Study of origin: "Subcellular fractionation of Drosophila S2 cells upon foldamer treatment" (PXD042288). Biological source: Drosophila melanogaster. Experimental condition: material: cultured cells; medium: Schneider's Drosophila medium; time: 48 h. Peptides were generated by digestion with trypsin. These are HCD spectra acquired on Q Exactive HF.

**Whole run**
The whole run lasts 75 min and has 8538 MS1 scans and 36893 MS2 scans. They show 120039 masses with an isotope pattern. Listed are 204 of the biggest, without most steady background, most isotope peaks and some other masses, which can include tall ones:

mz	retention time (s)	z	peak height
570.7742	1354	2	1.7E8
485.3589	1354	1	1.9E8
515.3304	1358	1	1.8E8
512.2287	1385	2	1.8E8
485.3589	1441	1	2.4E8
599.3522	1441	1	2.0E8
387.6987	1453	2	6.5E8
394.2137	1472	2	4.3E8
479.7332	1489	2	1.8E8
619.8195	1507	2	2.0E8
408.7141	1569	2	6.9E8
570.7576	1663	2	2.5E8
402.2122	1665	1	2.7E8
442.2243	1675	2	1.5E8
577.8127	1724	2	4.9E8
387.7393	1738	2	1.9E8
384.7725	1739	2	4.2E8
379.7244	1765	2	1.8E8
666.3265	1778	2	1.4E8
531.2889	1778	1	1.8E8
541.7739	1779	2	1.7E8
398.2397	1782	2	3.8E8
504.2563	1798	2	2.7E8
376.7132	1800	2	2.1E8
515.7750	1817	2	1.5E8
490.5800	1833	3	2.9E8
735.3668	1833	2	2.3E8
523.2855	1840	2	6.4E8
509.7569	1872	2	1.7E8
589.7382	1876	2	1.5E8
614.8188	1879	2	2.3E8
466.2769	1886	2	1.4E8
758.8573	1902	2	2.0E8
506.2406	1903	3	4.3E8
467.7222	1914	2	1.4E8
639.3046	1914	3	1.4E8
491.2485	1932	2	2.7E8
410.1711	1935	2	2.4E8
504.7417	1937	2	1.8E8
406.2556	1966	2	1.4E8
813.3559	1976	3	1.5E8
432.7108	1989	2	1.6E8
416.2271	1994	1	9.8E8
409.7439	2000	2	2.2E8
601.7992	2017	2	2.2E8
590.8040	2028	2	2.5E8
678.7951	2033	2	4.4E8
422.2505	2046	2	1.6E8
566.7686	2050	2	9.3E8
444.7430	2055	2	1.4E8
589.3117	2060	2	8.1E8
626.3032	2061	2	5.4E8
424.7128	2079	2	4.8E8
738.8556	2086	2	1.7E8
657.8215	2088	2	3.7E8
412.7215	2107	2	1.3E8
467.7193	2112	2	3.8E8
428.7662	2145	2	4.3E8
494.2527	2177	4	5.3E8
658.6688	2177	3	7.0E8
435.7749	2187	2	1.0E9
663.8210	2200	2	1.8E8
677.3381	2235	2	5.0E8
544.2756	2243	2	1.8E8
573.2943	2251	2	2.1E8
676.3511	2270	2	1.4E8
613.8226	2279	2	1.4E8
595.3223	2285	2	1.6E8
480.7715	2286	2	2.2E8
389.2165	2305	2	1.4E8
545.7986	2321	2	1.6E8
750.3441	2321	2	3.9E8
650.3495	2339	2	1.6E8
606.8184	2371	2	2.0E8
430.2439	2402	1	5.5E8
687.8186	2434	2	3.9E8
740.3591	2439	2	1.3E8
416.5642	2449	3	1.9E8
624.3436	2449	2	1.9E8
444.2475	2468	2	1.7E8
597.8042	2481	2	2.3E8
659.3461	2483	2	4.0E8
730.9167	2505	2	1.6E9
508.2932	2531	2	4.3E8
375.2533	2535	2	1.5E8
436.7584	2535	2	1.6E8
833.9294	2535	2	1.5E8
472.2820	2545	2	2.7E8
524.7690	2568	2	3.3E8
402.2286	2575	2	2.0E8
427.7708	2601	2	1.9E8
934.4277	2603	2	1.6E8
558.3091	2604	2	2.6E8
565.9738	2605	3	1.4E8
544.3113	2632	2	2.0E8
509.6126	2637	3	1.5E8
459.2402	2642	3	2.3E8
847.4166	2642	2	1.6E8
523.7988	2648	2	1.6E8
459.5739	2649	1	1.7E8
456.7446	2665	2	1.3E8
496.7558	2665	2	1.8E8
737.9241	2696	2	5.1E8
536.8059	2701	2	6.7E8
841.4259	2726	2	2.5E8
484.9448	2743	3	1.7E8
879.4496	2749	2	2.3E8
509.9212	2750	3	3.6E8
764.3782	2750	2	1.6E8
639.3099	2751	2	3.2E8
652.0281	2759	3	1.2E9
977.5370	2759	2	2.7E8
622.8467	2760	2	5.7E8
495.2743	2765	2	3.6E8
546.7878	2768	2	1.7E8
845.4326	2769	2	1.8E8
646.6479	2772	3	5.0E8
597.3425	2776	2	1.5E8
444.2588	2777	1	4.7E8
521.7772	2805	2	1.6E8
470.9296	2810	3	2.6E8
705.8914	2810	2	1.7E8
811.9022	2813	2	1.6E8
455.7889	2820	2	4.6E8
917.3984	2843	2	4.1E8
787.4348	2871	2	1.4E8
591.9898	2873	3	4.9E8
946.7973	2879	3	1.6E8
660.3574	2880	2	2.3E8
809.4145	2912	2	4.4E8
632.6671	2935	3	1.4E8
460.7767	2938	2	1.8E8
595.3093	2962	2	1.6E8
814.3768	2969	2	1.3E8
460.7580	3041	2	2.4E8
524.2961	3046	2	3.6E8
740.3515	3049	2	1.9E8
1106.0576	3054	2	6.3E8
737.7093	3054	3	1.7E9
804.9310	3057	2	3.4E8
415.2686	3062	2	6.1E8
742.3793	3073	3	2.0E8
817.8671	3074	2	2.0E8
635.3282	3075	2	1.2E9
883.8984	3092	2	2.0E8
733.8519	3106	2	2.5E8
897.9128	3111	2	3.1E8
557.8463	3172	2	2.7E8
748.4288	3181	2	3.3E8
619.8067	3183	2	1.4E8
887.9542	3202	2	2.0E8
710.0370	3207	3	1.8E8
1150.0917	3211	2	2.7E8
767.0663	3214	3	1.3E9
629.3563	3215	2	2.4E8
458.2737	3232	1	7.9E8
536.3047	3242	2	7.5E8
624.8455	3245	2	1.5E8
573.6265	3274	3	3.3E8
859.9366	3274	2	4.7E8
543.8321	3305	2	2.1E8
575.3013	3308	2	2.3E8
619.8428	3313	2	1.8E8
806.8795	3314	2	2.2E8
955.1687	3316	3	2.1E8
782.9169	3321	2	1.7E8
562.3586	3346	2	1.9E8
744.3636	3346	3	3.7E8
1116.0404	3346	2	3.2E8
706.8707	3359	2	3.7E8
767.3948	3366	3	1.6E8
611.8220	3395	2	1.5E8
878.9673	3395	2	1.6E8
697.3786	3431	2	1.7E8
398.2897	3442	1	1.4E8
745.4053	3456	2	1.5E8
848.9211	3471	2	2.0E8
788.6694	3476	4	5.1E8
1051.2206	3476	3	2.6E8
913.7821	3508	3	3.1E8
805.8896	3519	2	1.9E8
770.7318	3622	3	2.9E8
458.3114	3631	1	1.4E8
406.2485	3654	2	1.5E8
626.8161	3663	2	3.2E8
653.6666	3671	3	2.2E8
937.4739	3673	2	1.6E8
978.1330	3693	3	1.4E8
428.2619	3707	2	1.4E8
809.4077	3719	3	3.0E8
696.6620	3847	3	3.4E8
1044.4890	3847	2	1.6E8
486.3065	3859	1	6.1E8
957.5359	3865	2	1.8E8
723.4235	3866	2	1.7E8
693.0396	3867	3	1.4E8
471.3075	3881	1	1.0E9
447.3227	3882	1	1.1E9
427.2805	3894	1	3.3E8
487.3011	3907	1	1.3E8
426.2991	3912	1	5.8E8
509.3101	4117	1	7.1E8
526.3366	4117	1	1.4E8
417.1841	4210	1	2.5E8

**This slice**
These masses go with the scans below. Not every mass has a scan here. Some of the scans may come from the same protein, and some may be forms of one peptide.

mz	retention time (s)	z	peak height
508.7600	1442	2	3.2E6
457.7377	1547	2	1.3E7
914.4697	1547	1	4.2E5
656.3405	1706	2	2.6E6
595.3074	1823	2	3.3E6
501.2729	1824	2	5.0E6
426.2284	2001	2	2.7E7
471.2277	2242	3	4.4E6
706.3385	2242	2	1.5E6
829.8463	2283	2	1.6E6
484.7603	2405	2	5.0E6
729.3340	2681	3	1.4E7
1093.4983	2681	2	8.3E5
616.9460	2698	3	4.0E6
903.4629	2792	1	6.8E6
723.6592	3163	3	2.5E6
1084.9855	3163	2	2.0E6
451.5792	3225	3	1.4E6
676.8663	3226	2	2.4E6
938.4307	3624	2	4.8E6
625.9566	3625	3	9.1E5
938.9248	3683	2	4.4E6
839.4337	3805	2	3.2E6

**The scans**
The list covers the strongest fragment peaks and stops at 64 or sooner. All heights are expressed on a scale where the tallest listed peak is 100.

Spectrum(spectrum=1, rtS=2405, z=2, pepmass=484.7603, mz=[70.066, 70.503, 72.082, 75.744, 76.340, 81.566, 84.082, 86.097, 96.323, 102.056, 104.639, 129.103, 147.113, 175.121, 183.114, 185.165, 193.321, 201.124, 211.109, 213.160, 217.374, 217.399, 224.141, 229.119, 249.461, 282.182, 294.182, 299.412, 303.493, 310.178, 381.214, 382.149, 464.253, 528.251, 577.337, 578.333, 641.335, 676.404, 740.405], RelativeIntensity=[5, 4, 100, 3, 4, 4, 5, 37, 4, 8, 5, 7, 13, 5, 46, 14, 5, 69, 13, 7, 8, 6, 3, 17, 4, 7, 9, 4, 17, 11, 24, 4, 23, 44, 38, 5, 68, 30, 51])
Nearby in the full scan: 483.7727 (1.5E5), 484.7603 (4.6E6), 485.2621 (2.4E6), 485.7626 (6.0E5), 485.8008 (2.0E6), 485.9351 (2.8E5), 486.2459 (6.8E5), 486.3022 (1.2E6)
Assignments: 72.08 immonium V | 84.08 immonium K-NH3 | 86.10 immonium L/I | 102.06 a1 | 129.10 y1-H2O | 147.11 y1 | 185.17 VL-CO internal | 201.12 a2 | 211.11 b2-H2O | 213.16 VL internal | 229.12 b2 | 294.18 y2 | 310.18 b3-H2O | 381.21 y3 | 464.25 y4-CH4SO | 528.25 y4 | 577.34 y5-CH4SO | 641.34 y5 | 676.40 y6-CH4SO | 740.41 y6
Top candidate: EVVLM[+15.9949]SFK
Assignment confidence: 99%

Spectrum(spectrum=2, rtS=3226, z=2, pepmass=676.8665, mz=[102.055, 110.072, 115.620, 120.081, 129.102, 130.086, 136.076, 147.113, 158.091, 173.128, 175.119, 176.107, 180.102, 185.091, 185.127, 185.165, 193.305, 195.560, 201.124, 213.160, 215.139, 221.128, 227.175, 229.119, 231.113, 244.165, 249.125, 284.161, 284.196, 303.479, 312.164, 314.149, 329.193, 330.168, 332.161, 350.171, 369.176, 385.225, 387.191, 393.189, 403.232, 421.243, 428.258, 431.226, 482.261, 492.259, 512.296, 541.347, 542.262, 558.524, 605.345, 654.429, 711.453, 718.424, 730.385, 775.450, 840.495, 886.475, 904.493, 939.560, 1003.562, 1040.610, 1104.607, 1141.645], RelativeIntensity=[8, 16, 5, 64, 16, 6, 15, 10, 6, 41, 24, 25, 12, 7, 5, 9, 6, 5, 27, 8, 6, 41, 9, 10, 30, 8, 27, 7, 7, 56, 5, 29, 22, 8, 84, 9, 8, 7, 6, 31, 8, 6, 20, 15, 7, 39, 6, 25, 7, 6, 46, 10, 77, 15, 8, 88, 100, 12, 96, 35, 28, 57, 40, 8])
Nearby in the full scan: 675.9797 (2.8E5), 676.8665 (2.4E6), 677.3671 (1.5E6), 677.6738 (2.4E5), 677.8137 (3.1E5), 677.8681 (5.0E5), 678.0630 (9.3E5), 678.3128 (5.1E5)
Assignments: 102.06 immonium E | 120.08 immonium F | 158.09 y1-NH3 | 173.13 TV-CO internal | 175.12 y1 | 185.17 LV-CO internal | 201.12 TV internal | 213.16 LV internal | 221.13 a2 | 227.18 LL internal | 229.12 VE internal | 231.11 b2-H2O | 249.13 b2 | 284.20 GLL internal | 329.19 y3-CH4SO | 330.17 TVE internal | 332.16 b3-H2O | 350.17 b3 | 387.19 TVEG internal | 393.19 y3 | 431.23 b4-H2O | 492.26 y4 | 541.35 y5-CH4SO | 605.35 y5 | 654.43 y6-CH4SO | 711.45 y7-CH4SO | 718.42 y6 | 775.45 y7 | 840.50 y8-CH4SO | 886.48 y8-H2O | 904.49 y8 | 939.56 y9-CH4SO | 1003.56 y9 | 1040.61 y10-CH4SO | 1104.61 y10
Top candidate: FTTVEGLLVAM[+15.9949]R
Assignment confidence: 99%

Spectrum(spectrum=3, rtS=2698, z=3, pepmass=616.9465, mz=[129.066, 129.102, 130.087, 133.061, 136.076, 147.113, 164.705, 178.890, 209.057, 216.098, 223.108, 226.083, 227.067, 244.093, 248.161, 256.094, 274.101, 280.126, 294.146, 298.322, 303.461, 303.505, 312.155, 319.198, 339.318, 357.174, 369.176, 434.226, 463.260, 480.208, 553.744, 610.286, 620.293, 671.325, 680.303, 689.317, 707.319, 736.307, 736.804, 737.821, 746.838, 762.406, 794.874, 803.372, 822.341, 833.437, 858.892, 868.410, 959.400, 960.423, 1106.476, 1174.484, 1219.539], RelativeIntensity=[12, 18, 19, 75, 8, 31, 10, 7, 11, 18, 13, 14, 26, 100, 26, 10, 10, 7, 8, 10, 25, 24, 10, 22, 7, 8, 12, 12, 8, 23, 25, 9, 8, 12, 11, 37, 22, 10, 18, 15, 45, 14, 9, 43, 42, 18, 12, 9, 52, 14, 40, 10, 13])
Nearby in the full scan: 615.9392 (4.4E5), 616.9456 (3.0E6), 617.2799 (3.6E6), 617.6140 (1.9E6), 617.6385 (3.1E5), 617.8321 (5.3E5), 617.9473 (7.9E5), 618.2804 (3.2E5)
Assignments: 129.10 y1-H2O | 130.09 y1-NH3 | 147.11 y1 | 216.10 a2 | 226.08 b2-H2O | 227.07 b2-NH3 | 244.09 b2 | 248.16 y2 | 256.09 DGT-H2O internal | 274.10 DGT internal | 319.20 y3 | 357.17 b3 | 434.23 y4 | 480.21 y9²⁺ | 553.74 y10²⁺ | 610.29 y11²⁺ | 620.29 y6 | 680.30 y13-H2O²⁺ | 689.32 y13²⁺ | 707.32 y7 | 737.82 y14-H2O²⁺ | 746.84 y14²⁺ | 794.87 y15-NH3²⁺ | 803.37 y15²⁺ | 822.34 y8 | 858.89 y16-NH3²⁺ | 959.40 y9 | 1106.48 y10 | 1219.54 y11
Top candidate: DQLDGTLFHDSADDATK
Assignment confidence: 99%

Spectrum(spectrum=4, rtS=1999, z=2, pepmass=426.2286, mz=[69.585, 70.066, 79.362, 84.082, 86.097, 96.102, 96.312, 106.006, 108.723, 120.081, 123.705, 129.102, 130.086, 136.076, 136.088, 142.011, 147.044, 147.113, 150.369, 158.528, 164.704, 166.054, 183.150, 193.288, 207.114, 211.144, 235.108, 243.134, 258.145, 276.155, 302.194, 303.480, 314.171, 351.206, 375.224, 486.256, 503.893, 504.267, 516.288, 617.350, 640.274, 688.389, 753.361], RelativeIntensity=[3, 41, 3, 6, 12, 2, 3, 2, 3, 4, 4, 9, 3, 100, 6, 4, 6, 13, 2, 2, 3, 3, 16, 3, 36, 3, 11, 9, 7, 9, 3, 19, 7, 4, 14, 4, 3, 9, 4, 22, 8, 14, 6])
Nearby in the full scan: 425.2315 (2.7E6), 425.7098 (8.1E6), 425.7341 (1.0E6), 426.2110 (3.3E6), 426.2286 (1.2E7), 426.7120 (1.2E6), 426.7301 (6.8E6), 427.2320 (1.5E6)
Assignments: 84.08 immonium K-NH3 | 86.10 immonium L/I | 129.10 y1-H2O | 130.09 y1-NH3 | 136.08 immonium Y | 147.11 y1 | 207.11 a2 | 235.11 b2 | 243.13 LE internal | 258.15 y2-H2O | 276.16 y2 | 314.17 ALE internal | 375.22 y3 | 486.26 y4-H2O | 504.27 y4 | 617.35 y5 | 688.39 y6
Top candidate: YALEVEK
Assignment confidence: 99%

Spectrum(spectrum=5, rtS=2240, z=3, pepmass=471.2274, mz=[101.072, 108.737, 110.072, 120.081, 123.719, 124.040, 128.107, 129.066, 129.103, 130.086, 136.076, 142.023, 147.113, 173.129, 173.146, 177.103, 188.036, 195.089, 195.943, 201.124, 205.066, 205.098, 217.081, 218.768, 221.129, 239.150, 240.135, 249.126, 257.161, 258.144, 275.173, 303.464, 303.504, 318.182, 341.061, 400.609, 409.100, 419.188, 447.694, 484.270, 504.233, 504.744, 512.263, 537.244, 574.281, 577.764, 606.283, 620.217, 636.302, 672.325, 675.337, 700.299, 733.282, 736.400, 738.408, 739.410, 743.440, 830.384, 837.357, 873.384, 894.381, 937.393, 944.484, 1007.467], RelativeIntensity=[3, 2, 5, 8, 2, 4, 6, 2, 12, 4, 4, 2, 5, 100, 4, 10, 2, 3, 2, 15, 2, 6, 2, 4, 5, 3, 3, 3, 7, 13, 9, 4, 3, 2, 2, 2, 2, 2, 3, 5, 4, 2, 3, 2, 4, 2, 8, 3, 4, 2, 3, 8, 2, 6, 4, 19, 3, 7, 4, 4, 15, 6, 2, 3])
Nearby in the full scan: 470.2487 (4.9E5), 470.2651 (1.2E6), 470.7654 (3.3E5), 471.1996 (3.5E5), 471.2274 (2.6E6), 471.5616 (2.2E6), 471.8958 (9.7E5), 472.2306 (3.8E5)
Assignments: 101.07 immonium Q | 110.07 immonium H | 120.08 immonium F | 129.10 y1-H2O | 130.09 y1-NH3 | 136.08 immonium Y | 147.11 y1 | 173.13 a2 | 177.10 GF-CO internal | 195.09 GH internal | 201.12 b2 | 205.10 GF internal | 240.14 b3-H2O | 257.16 y2-H2O | 258.14 b3 | 275.17 y2 | 318.18 IGF internal | 419.19 y6²⁺ | 447.69 y7²⁺ | 504.23 y8²⁺ | 537.24 y4 | 574.28 y10-CH4SO²⁺ | 577.76 y9²⁺ | 606.28 y10²⁺ | 636.30 y5-CH4SO | 700.30 y5 | 830.38 y7-CH4SO | 837.36 y6 | 894.38 y7 | 1007.47 y8
Top candidate: SIGFIGHYM[+15.9949]DQK
Assignment confidence: 99%

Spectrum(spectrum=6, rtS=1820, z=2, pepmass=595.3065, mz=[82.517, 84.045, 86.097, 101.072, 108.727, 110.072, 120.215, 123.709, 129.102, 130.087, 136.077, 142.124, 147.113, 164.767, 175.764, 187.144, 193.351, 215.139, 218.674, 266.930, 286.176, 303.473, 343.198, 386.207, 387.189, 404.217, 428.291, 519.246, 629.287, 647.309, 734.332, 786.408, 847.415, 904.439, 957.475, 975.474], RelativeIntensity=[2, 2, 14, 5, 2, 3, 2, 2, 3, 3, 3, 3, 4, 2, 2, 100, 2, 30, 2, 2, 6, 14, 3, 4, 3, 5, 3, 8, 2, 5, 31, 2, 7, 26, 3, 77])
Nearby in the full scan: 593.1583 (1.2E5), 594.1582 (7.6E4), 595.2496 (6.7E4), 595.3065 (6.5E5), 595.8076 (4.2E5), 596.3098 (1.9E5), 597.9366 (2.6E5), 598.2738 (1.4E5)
Assignments: 84.05 immonium E-H2O | 86.10 immonium L/I | 101.07 immonium Q | 129.10 y1-H2O | 130.09 y1-NH3 | 147.11 y1 | 187.14 a2 | 215.14 b2 | 286.18 b3 | 343.20 b4 | 386.21 y3-H2O | 387.19 y3-NH3 | 404.22 y3 | 519.25 y4 | 629.29 y5-H2O | 734.33 y6 | 786.41 b8 | 847.42 y7 | 904.44 y8 | 975.47 y9
Top candidate: TIAGLSQDQEK
Assignment confidence: 99%

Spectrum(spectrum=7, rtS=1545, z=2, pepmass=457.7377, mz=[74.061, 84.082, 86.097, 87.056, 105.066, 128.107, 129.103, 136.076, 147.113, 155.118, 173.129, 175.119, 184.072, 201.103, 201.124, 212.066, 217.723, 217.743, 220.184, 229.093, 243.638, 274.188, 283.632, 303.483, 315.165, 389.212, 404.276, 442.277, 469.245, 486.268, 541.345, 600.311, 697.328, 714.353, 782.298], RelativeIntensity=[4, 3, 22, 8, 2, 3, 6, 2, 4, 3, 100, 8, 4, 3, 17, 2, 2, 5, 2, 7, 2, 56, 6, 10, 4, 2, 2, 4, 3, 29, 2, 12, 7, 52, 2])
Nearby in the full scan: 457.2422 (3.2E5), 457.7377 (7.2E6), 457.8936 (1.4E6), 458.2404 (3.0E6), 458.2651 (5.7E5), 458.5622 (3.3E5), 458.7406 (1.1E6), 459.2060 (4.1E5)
Assignments: 86.10 immonium L/I | 87.06 immonium N | 173.13 a2 | 175.12 y1 | 201.12 b2 | 229.09 NN internal | 243.64 y4²⁺ | 274.19 y2 | 315.17 b3 | 389.21 y3 | 469.25 y4-NH3 | 486.27 y4 | 600.31 y5 | 697.33 y6-NH3 | 714.35 y6
Top candidate: SINNPDVR
Assignment confidence: 99%

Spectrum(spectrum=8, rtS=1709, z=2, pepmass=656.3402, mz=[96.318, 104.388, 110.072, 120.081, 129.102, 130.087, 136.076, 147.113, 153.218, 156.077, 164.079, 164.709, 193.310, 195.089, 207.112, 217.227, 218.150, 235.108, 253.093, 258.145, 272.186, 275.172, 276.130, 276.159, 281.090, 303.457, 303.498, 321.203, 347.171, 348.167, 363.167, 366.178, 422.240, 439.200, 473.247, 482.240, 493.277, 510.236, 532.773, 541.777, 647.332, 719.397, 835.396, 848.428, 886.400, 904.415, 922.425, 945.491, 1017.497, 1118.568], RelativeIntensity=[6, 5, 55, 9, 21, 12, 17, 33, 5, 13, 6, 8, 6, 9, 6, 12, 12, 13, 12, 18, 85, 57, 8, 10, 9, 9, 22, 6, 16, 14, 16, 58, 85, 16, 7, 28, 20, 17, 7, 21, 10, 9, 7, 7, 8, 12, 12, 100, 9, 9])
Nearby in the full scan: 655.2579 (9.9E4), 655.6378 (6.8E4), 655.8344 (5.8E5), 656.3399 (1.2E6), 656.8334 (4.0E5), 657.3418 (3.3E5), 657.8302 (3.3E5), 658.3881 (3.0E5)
Assignments: 110.07 immonium H | 129.10 y1-H2O | 130.09 y1-NH3 | 147.11 y1 | 253.09 DH internal | 258.15 y2-H2O | 276.16 y2 | 348.17 b3-H2O | 366.18 b3 | 473.25 y9²⁺ | 532.77 y10-H2O²⁺ | 541.78 y10²⁺ | 647.33 precursor-NH3²⁺ | 719.40 y7 | 835.40 b8 | 848.43 y8 | 904.42 b9-H2O | 922.43 b9 | 945.49 y9 | 1017.50 b10-H2O
Top candidate: IDHPETAASIEK picked at isotope +1
Assignment confidence: 90%

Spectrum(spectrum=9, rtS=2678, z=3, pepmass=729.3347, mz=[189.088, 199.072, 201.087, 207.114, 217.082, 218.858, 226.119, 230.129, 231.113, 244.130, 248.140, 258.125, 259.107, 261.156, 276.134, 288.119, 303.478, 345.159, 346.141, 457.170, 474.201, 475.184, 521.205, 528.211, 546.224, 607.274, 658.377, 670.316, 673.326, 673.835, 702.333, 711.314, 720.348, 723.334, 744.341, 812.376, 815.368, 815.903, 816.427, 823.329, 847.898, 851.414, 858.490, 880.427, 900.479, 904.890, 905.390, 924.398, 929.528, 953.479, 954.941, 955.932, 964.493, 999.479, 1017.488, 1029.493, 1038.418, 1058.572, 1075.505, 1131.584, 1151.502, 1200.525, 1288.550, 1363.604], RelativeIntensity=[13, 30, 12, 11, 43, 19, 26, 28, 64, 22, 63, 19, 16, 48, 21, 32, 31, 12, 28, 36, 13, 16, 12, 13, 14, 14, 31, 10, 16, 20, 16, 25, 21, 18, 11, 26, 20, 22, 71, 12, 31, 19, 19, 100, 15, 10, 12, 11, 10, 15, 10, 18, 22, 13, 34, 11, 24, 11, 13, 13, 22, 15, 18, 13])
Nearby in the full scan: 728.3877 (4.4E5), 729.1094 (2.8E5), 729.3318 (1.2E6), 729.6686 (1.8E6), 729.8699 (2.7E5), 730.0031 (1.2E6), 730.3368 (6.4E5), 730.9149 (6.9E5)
Assignments: 189.09 SE-CO internal | 199.07 SE-H2O internal | 217.08 SE internal | 244.13 y2-NH3 | 248.14 a2 | 258.13 b2-H2O | 259.11 b2-NH3 | 261.16 y2 | 276.13 b2 | 288.12 SEA internal | 345.16 b3-H2O | 346.14 b3-NH3 | 474.20 b4-H2O | 475.18 b4-NH3 | 521.21 PM[+15.9949]EF internal | 546.22 b5-NH3 | 673.33 y11²⁺ | 723.33 precursor-H2O³⁺ | 812.38 y13²⁺ | 815.90 y14-CH4SO²⁺ | 816.43 y7-CH4SO | 823.33 b7-H2O | 847.90 y14²⁺ | 880.43 y7 | 904.89 b15-H2O²⁺ | 905.39 b15-NH3²⁺ | 953.48 y8-CH4SO | 955.93 y16²⁺ | 999.48 y8-H2O | 1017.49 y8 | 1038.42 b9-H2O | 1151.50 b10-H2O | 1288.55 b11-H2O
Top candidate: QFSEAYDTNLHPM[+15.9949]EFVNK
Assignment confidence: 90%
Likely also present: EAAEEASIPSDLVK, 2+, precursor 729.87. Ions: 201.09 b2 | 658.38 y6 | 858.49 y8 | 929.53 y9 | 1058.57 y10

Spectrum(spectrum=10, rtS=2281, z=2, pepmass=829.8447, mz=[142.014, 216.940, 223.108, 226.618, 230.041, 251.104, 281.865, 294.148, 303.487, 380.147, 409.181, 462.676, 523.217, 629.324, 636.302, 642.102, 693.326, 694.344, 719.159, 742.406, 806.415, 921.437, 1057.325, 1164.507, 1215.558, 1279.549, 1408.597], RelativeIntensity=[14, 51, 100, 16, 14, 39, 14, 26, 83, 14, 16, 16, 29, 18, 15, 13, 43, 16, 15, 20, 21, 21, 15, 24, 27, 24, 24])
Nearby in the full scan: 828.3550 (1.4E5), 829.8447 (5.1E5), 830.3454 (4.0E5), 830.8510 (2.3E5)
Assignments: 223.11 a2 | 251.10 b2 | 294.15 y2 | 380.15 b3 | 409.18 y3 | 523.22 y4 | 629.32 y6-CH4SO | 636.30 y5 | 693.33 y6 | 742.41 y7-CH4SO | 806.42 y7 | 921.44 y8 | 1164.51 y10 | 1215.56 y11-CH4SO | 1279.55 y11 | 1408.60 y12
Top candidate: SYEDNEDLGLNDM[+15.9949]K
Assignment confidence: 99%

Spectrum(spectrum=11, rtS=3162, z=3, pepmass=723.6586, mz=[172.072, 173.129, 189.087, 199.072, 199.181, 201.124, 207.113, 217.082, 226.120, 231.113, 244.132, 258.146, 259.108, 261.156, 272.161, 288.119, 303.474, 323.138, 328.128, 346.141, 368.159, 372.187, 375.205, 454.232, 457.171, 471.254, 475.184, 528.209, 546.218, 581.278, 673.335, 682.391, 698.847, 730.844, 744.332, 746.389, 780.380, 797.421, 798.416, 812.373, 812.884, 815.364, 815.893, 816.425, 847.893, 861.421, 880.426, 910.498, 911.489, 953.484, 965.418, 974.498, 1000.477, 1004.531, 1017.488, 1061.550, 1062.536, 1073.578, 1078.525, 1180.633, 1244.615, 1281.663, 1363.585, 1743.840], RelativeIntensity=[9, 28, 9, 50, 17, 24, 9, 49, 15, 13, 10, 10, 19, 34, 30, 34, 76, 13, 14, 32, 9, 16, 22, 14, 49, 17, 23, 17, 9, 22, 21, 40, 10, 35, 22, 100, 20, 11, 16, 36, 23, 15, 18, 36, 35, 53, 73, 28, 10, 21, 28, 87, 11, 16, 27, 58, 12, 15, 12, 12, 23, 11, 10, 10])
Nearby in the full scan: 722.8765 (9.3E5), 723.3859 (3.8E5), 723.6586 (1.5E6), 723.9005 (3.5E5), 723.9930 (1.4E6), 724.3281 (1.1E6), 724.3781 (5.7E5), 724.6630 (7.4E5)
Against scan 9, the neutral mass is about 17.03 Da lighter. Shared peaks include scan 9's y2, y7, y8, y11²⁺, y13²⁺ and y14²⁺. Shifted by that mass: that scan's b2 to 259.11.
Assignments: 231.11 a2 | 244.13 y2-NH3 | 259.11 b2 | 261.16 y2 | 288.12 SEA internal | 328.13 b3-H2O | 346.14 b3 | 457.17 b4-H2O | 475.18 b4 | 528.21 b5-H2O | 546.22 b5 | 673.34 y11²⁺ | 698.85 y12-CH4SO²⁺ | 730.84 y12²⁺ | 780.38 y13-CH4SO²⁺ | 812.37 y13²⁺ | 815.89 y14-CH4SO²⁺ | 816.43 y7-CH4SO | 847.89 y14²⁺ | 880.43 y7 | 953.48 y8-CH4SO | 1017.49 y8 | 1244.62 y10 | 1281.66 y11-CH4SO
Top candidate: [-17.0265]-QFSEAYDTNLHPM[+15.9949]EFVNK
Assignment confidence: 99%
Likely also present: SLGNVIDPM[+15.9949]DVIR, 2+, precursor 722.88. Ions: 201.12 b2 | 258.15 b3 | 372.19 b4 | 471.25 b5 | 746.39 y6 | 861.42 y7 | 974.50 y8

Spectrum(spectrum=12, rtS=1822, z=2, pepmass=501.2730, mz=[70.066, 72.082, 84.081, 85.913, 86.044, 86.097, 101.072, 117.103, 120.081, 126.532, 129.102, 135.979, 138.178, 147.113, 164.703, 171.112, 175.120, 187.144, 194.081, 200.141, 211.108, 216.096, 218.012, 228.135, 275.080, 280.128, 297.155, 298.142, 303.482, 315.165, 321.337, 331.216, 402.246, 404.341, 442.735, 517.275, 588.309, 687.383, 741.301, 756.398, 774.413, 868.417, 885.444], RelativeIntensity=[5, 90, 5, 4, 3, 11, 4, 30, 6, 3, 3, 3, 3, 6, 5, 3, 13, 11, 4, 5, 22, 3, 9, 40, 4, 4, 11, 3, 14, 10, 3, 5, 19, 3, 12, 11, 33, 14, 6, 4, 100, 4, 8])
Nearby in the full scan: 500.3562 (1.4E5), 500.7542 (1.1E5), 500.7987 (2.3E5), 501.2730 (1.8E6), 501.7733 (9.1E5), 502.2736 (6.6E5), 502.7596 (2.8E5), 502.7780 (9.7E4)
Assignments: 72.08 immonium V | 86.10 immonium L/I | 101.07 immonium Q | 171.11 VA internal | 175.12 y1 | 200.14 a2 | 211.11 b2-NH3 | 216.10 QS internal | 228.14 b2 | 297.16 b3-H2O | 298.14 b3-NH3 | 315.17 b3 | 402.25 y3 | 442.74 y8-H2O²⁺ | 517.28 y4 | 588.31 y5 | 687.38 y6 | 756.40 y7-H2O | 774.41 y7 | 885.44 y8-NH3
Top candidate: VQSVADLNR
Assignment confidence: 99%

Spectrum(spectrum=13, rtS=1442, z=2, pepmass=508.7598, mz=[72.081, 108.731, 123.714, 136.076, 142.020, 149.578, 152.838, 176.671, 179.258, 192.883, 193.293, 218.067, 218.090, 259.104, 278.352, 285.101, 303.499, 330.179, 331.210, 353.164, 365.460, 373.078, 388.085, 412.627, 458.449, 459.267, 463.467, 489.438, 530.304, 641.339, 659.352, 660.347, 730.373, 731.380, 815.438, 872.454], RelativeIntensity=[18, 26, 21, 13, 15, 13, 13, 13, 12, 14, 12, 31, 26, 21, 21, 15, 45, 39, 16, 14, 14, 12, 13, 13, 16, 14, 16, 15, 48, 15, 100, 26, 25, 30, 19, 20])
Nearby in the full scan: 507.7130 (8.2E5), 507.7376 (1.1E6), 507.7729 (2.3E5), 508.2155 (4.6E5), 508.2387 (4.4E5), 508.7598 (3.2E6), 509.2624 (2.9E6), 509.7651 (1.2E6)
Assignments: 72.08 immonium V | 259.10 b4 | 330.18 y6²⁺ | 331.21 y3 | 459.27 y4 | 530.30 y5 | 641.34 y6-H2O | 659.35 y6 | 815.44 y8 | 872.45 y9
Top candidate: SGGGVEAQGVR
Assignment confidence: 99%

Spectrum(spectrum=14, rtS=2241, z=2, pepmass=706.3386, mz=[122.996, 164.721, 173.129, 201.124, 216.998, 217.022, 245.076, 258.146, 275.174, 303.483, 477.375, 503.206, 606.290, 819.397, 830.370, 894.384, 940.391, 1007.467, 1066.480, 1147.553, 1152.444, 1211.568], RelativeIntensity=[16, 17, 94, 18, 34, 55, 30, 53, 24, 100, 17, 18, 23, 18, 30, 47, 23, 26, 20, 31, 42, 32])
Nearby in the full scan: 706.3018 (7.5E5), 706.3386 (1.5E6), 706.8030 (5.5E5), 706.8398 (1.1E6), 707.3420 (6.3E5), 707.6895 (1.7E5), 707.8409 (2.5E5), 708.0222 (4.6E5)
Same neutral mass as scan 5, in a different charge state and at about the same time. Recurring here: scan 5's b2, b3, y2, y7, y8 and y10²⁺.
Assignments: 173.13 a2 | 201.12 b2 | 258.15 b3 | 275.17 y2 | 606.29 y10²⁺ | 894.38 y7 | 1007.47 y8 | 1211.57 y10
Top candidate: SIGFIGHYM[+15.9949]DQK
Assignment confidence: 90%

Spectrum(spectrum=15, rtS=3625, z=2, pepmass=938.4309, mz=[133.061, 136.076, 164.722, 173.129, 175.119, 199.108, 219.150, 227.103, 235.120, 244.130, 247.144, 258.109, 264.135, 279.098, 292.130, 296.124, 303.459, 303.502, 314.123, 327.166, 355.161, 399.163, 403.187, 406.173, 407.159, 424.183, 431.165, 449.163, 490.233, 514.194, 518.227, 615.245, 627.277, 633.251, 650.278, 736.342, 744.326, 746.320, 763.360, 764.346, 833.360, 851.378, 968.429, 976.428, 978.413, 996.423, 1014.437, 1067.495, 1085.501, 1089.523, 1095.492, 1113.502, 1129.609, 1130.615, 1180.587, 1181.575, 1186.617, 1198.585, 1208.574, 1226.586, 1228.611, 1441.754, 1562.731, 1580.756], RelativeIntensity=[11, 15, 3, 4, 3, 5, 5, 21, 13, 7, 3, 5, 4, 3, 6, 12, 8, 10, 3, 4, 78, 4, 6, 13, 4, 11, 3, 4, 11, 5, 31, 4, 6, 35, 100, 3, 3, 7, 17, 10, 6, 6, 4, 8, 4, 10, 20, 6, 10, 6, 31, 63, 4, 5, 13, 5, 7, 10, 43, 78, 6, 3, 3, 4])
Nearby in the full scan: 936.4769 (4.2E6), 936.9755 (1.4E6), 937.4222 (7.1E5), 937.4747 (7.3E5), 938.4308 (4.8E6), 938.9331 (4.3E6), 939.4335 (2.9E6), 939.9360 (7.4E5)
Assignments: 133.06 y1 | 136.08 immonium Y | 199.11 PE-CO internal | 227.10 PE internal | 235.12 b2 | 258.11 EQ internal | 264.14 QY-CO internal | 279.10 y2-NH3 | 292.13 QY internal | 296.12 y2 | 355.16 PEQ internal | 403.19 b3-H2O | 406.17 y3-H2O | 407.16 y3-NH3 | 424.18 y3 | 514.19 PWDD internal | 518.23 PEQY internal | 627.28 PWDDI internal | 633.25 b5-H2O | 650.28 y5 | 736.34 a6 | 746.32 b6-H2O | 763.36 y6 | 764.35 b6 | 833.36 b7-H2O | 851.38 b7 | 996.42 b8-H2O | 1014.44 b8 | 1085.50 a9 | 1095.49 b9-H2O | 1113.50 b9 | 1198.59 a10 | 1208.57 b10-H2O | 1226.59 b10 | 1562.73 b13-H2O | 1580.76 b13
Top candidate: HPWDDISYVIPEQYN
Assignment confidence: 99%

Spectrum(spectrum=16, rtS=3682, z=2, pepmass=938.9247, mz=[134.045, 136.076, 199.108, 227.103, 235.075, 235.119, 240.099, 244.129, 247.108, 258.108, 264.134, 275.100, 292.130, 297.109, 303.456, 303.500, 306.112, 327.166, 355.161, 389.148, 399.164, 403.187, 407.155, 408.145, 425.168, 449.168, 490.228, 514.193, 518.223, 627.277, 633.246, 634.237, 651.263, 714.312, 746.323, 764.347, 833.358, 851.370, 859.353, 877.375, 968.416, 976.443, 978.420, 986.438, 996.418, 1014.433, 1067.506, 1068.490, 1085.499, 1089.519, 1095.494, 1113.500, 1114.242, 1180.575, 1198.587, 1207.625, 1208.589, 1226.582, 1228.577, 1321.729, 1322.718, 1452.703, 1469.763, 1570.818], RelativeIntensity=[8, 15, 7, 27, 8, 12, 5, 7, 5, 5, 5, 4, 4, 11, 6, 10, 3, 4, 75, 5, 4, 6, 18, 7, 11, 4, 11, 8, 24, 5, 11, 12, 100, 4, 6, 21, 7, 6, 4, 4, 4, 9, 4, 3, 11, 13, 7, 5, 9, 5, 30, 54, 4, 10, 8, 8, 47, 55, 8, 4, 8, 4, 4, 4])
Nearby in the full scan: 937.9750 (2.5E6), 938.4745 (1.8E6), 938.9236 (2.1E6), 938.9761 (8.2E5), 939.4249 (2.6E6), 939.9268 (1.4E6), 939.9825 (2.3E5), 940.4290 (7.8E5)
Assignments: 134.05 y1 | 136.08 immonium Y | 199.11 PE-CO internal | 227.10 PE internal | 235.12 b2 | 240.10 EQ-H2O internal | 258.11 EQ internal | 264.13 QY-CO internal | 292.13 QY internal | 297.11 y2 | 355.16 PEQ internal | 399.16 PWD internal | 403.19 b3-H2O | 407.16 y3-H2O | 408.15 y3-NH3 | 425.17 y3 | 514.19 PWDD internal | 518.22 PEQY internal | 627.28 PWDDI internal | 633.25 b5-H2O | 634.24 y5-NH3 | 714.31 PWDDIS internal | 746.32 b6-H2O | 833.36 b7-H2O | 851.37 b7 | 986.44 a8 | 996.42 b8-H2O | 1014.43 b8 | 1095.49 b9-H2O | 1113.50 b9 | 1198.59 a10 | 1226.58 b10
Top candidate: HPWDDISYVIPEQYN[+0.9840]
Assignment confidence: 45%
Other possibilities: HPWDDSIYVIPEQYN[+0.9840] [40%]; HPWDIDSYVIPEQYN[+0.9840] [10%]
The order of two neighbouring residues is in doubt.

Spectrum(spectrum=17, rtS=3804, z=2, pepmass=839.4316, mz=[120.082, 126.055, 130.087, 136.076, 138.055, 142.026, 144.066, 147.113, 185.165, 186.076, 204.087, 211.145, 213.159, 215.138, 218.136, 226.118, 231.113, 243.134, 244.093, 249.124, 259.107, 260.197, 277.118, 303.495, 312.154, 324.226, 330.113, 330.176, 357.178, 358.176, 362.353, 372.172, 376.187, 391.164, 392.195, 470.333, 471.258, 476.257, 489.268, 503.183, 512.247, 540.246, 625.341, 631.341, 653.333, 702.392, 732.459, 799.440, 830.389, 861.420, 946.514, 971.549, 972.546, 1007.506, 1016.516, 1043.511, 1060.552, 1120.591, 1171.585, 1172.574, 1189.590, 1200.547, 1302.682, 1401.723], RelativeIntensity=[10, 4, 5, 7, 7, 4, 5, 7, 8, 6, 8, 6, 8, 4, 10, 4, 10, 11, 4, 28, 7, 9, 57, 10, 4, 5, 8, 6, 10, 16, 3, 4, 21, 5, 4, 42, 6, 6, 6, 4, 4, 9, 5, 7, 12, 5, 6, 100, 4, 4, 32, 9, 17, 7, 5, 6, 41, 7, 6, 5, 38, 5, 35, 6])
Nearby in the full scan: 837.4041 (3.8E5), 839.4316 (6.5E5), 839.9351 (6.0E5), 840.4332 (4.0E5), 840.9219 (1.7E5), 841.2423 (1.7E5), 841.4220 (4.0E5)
Assignments: 120.08 immonium F | 130.09 y1-NH3 | 147.11 y1 | 185.17 VL-CO internal | 211.15 PL internal | 213.16 VL internal | 215.14 LE-CO internal | 243.13 LE internal | 244.09 EN internal | 249.12 a2 | 259.11 b2-H2O | 260.20 y2 | 277.12 b2 | 324.23 PLL internal | 330.11 PAC[+58.0055] internal | 357.18 LEN internal | 358.18 b3-H2O | 376.19 b3 | 391.16 ENF internal | 470.33 y4 | 471.26 b4-H2O | 489.27 b4 | 540.25 PAC[+58.0055]PL internal | 631.34 y5 | 653.33 PAC[+58.0055]PLL internal | 702.39 y6 | 799.44 y7 | 861.42 b7-H2O | 946.51 y8 | 1043.51 y9-NH3 | 1060.55 y9 | 1171.59 y10-H2O | 1172.57 y10-NH3 | 1189.59 y10 | 1302.68 y11
Top candidate: EFVLENFPAC[+58.0055]PLLK
Assignment confidence: 90%

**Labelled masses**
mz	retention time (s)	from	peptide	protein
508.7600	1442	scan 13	SGGGVEAQGVR	Zpr1
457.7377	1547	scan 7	SINNPDVR	Acly
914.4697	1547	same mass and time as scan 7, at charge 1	SINNPDVR	Acly
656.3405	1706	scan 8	IDHPETAASIEK picked at isotope +1	Zpr1
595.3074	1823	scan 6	TIAGLSQDQEK	Zpr1
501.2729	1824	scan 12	VQSVADLNR	Zpr1
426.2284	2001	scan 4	YALEVEK	Acly
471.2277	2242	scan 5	SIGFIGHYM[+15.9949]DQK	Acly
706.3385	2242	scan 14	SIGFIGHYM[+15.9949]DQK	Acly
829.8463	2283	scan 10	SYEDNEDLGLNDM[+15.9949]K	Zpr1
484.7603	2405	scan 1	EVVLM[+15.9949]SFK	Zpr1
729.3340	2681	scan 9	QFSEAYDTNLHPM[+15.9949]EFVNK	Acly
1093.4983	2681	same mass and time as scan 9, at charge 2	QFSEAYDTNLHPM[+15.9949]EFVNK	Acly
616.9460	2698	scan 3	DQLDGTLFHDSADDATK	Zpr1
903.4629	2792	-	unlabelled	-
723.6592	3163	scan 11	[-17.0265]-QFSEAYDTNLHPM[+15.9949]EFVNK	Acly
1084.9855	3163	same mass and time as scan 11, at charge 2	[-17.0265]-QFSEAYDTNLHPM[+15.9949]EFVNK	Acly
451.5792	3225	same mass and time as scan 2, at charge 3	FTTVEGLLVAM[+15.9949]R	Zpr1
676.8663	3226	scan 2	FTTVEGLLVAM[+15.9949]R	Zpr1
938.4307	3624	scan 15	HPWDDISYVIPEQYN	Acly
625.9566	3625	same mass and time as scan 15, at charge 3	HPWDDISYVIPEQYN	Acly
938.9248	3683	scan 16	HPWDDISYVIPEQYN[+0.9840] (only a guess)	Acly, if the peptide is right
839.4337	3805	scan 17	EFVLENFPAC[+58.0055]PLLK	Acly

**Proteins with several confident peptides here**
- Scans 1, 2, 3, 6, 8, 10, 12 and 13: 8 peptides of Zinc finger protein ZPR1 (Zpr1, Q9W379). These scans cover residues 64-71, 99-107, 145-155, 158-169, 302-312, 353-381 and 436-449 of its 457 residues.
- Scans 4, 5, 7, 9, 11, 14, 15 and 17: 6 peptides of ATP-citrate synthase (Acly, Q7KN85). These scans cover residues 957-974, 991-998, 1004-1024, 1078-1089 and 1098-1112 of its 1112 residues. Scan 16 may belong here too.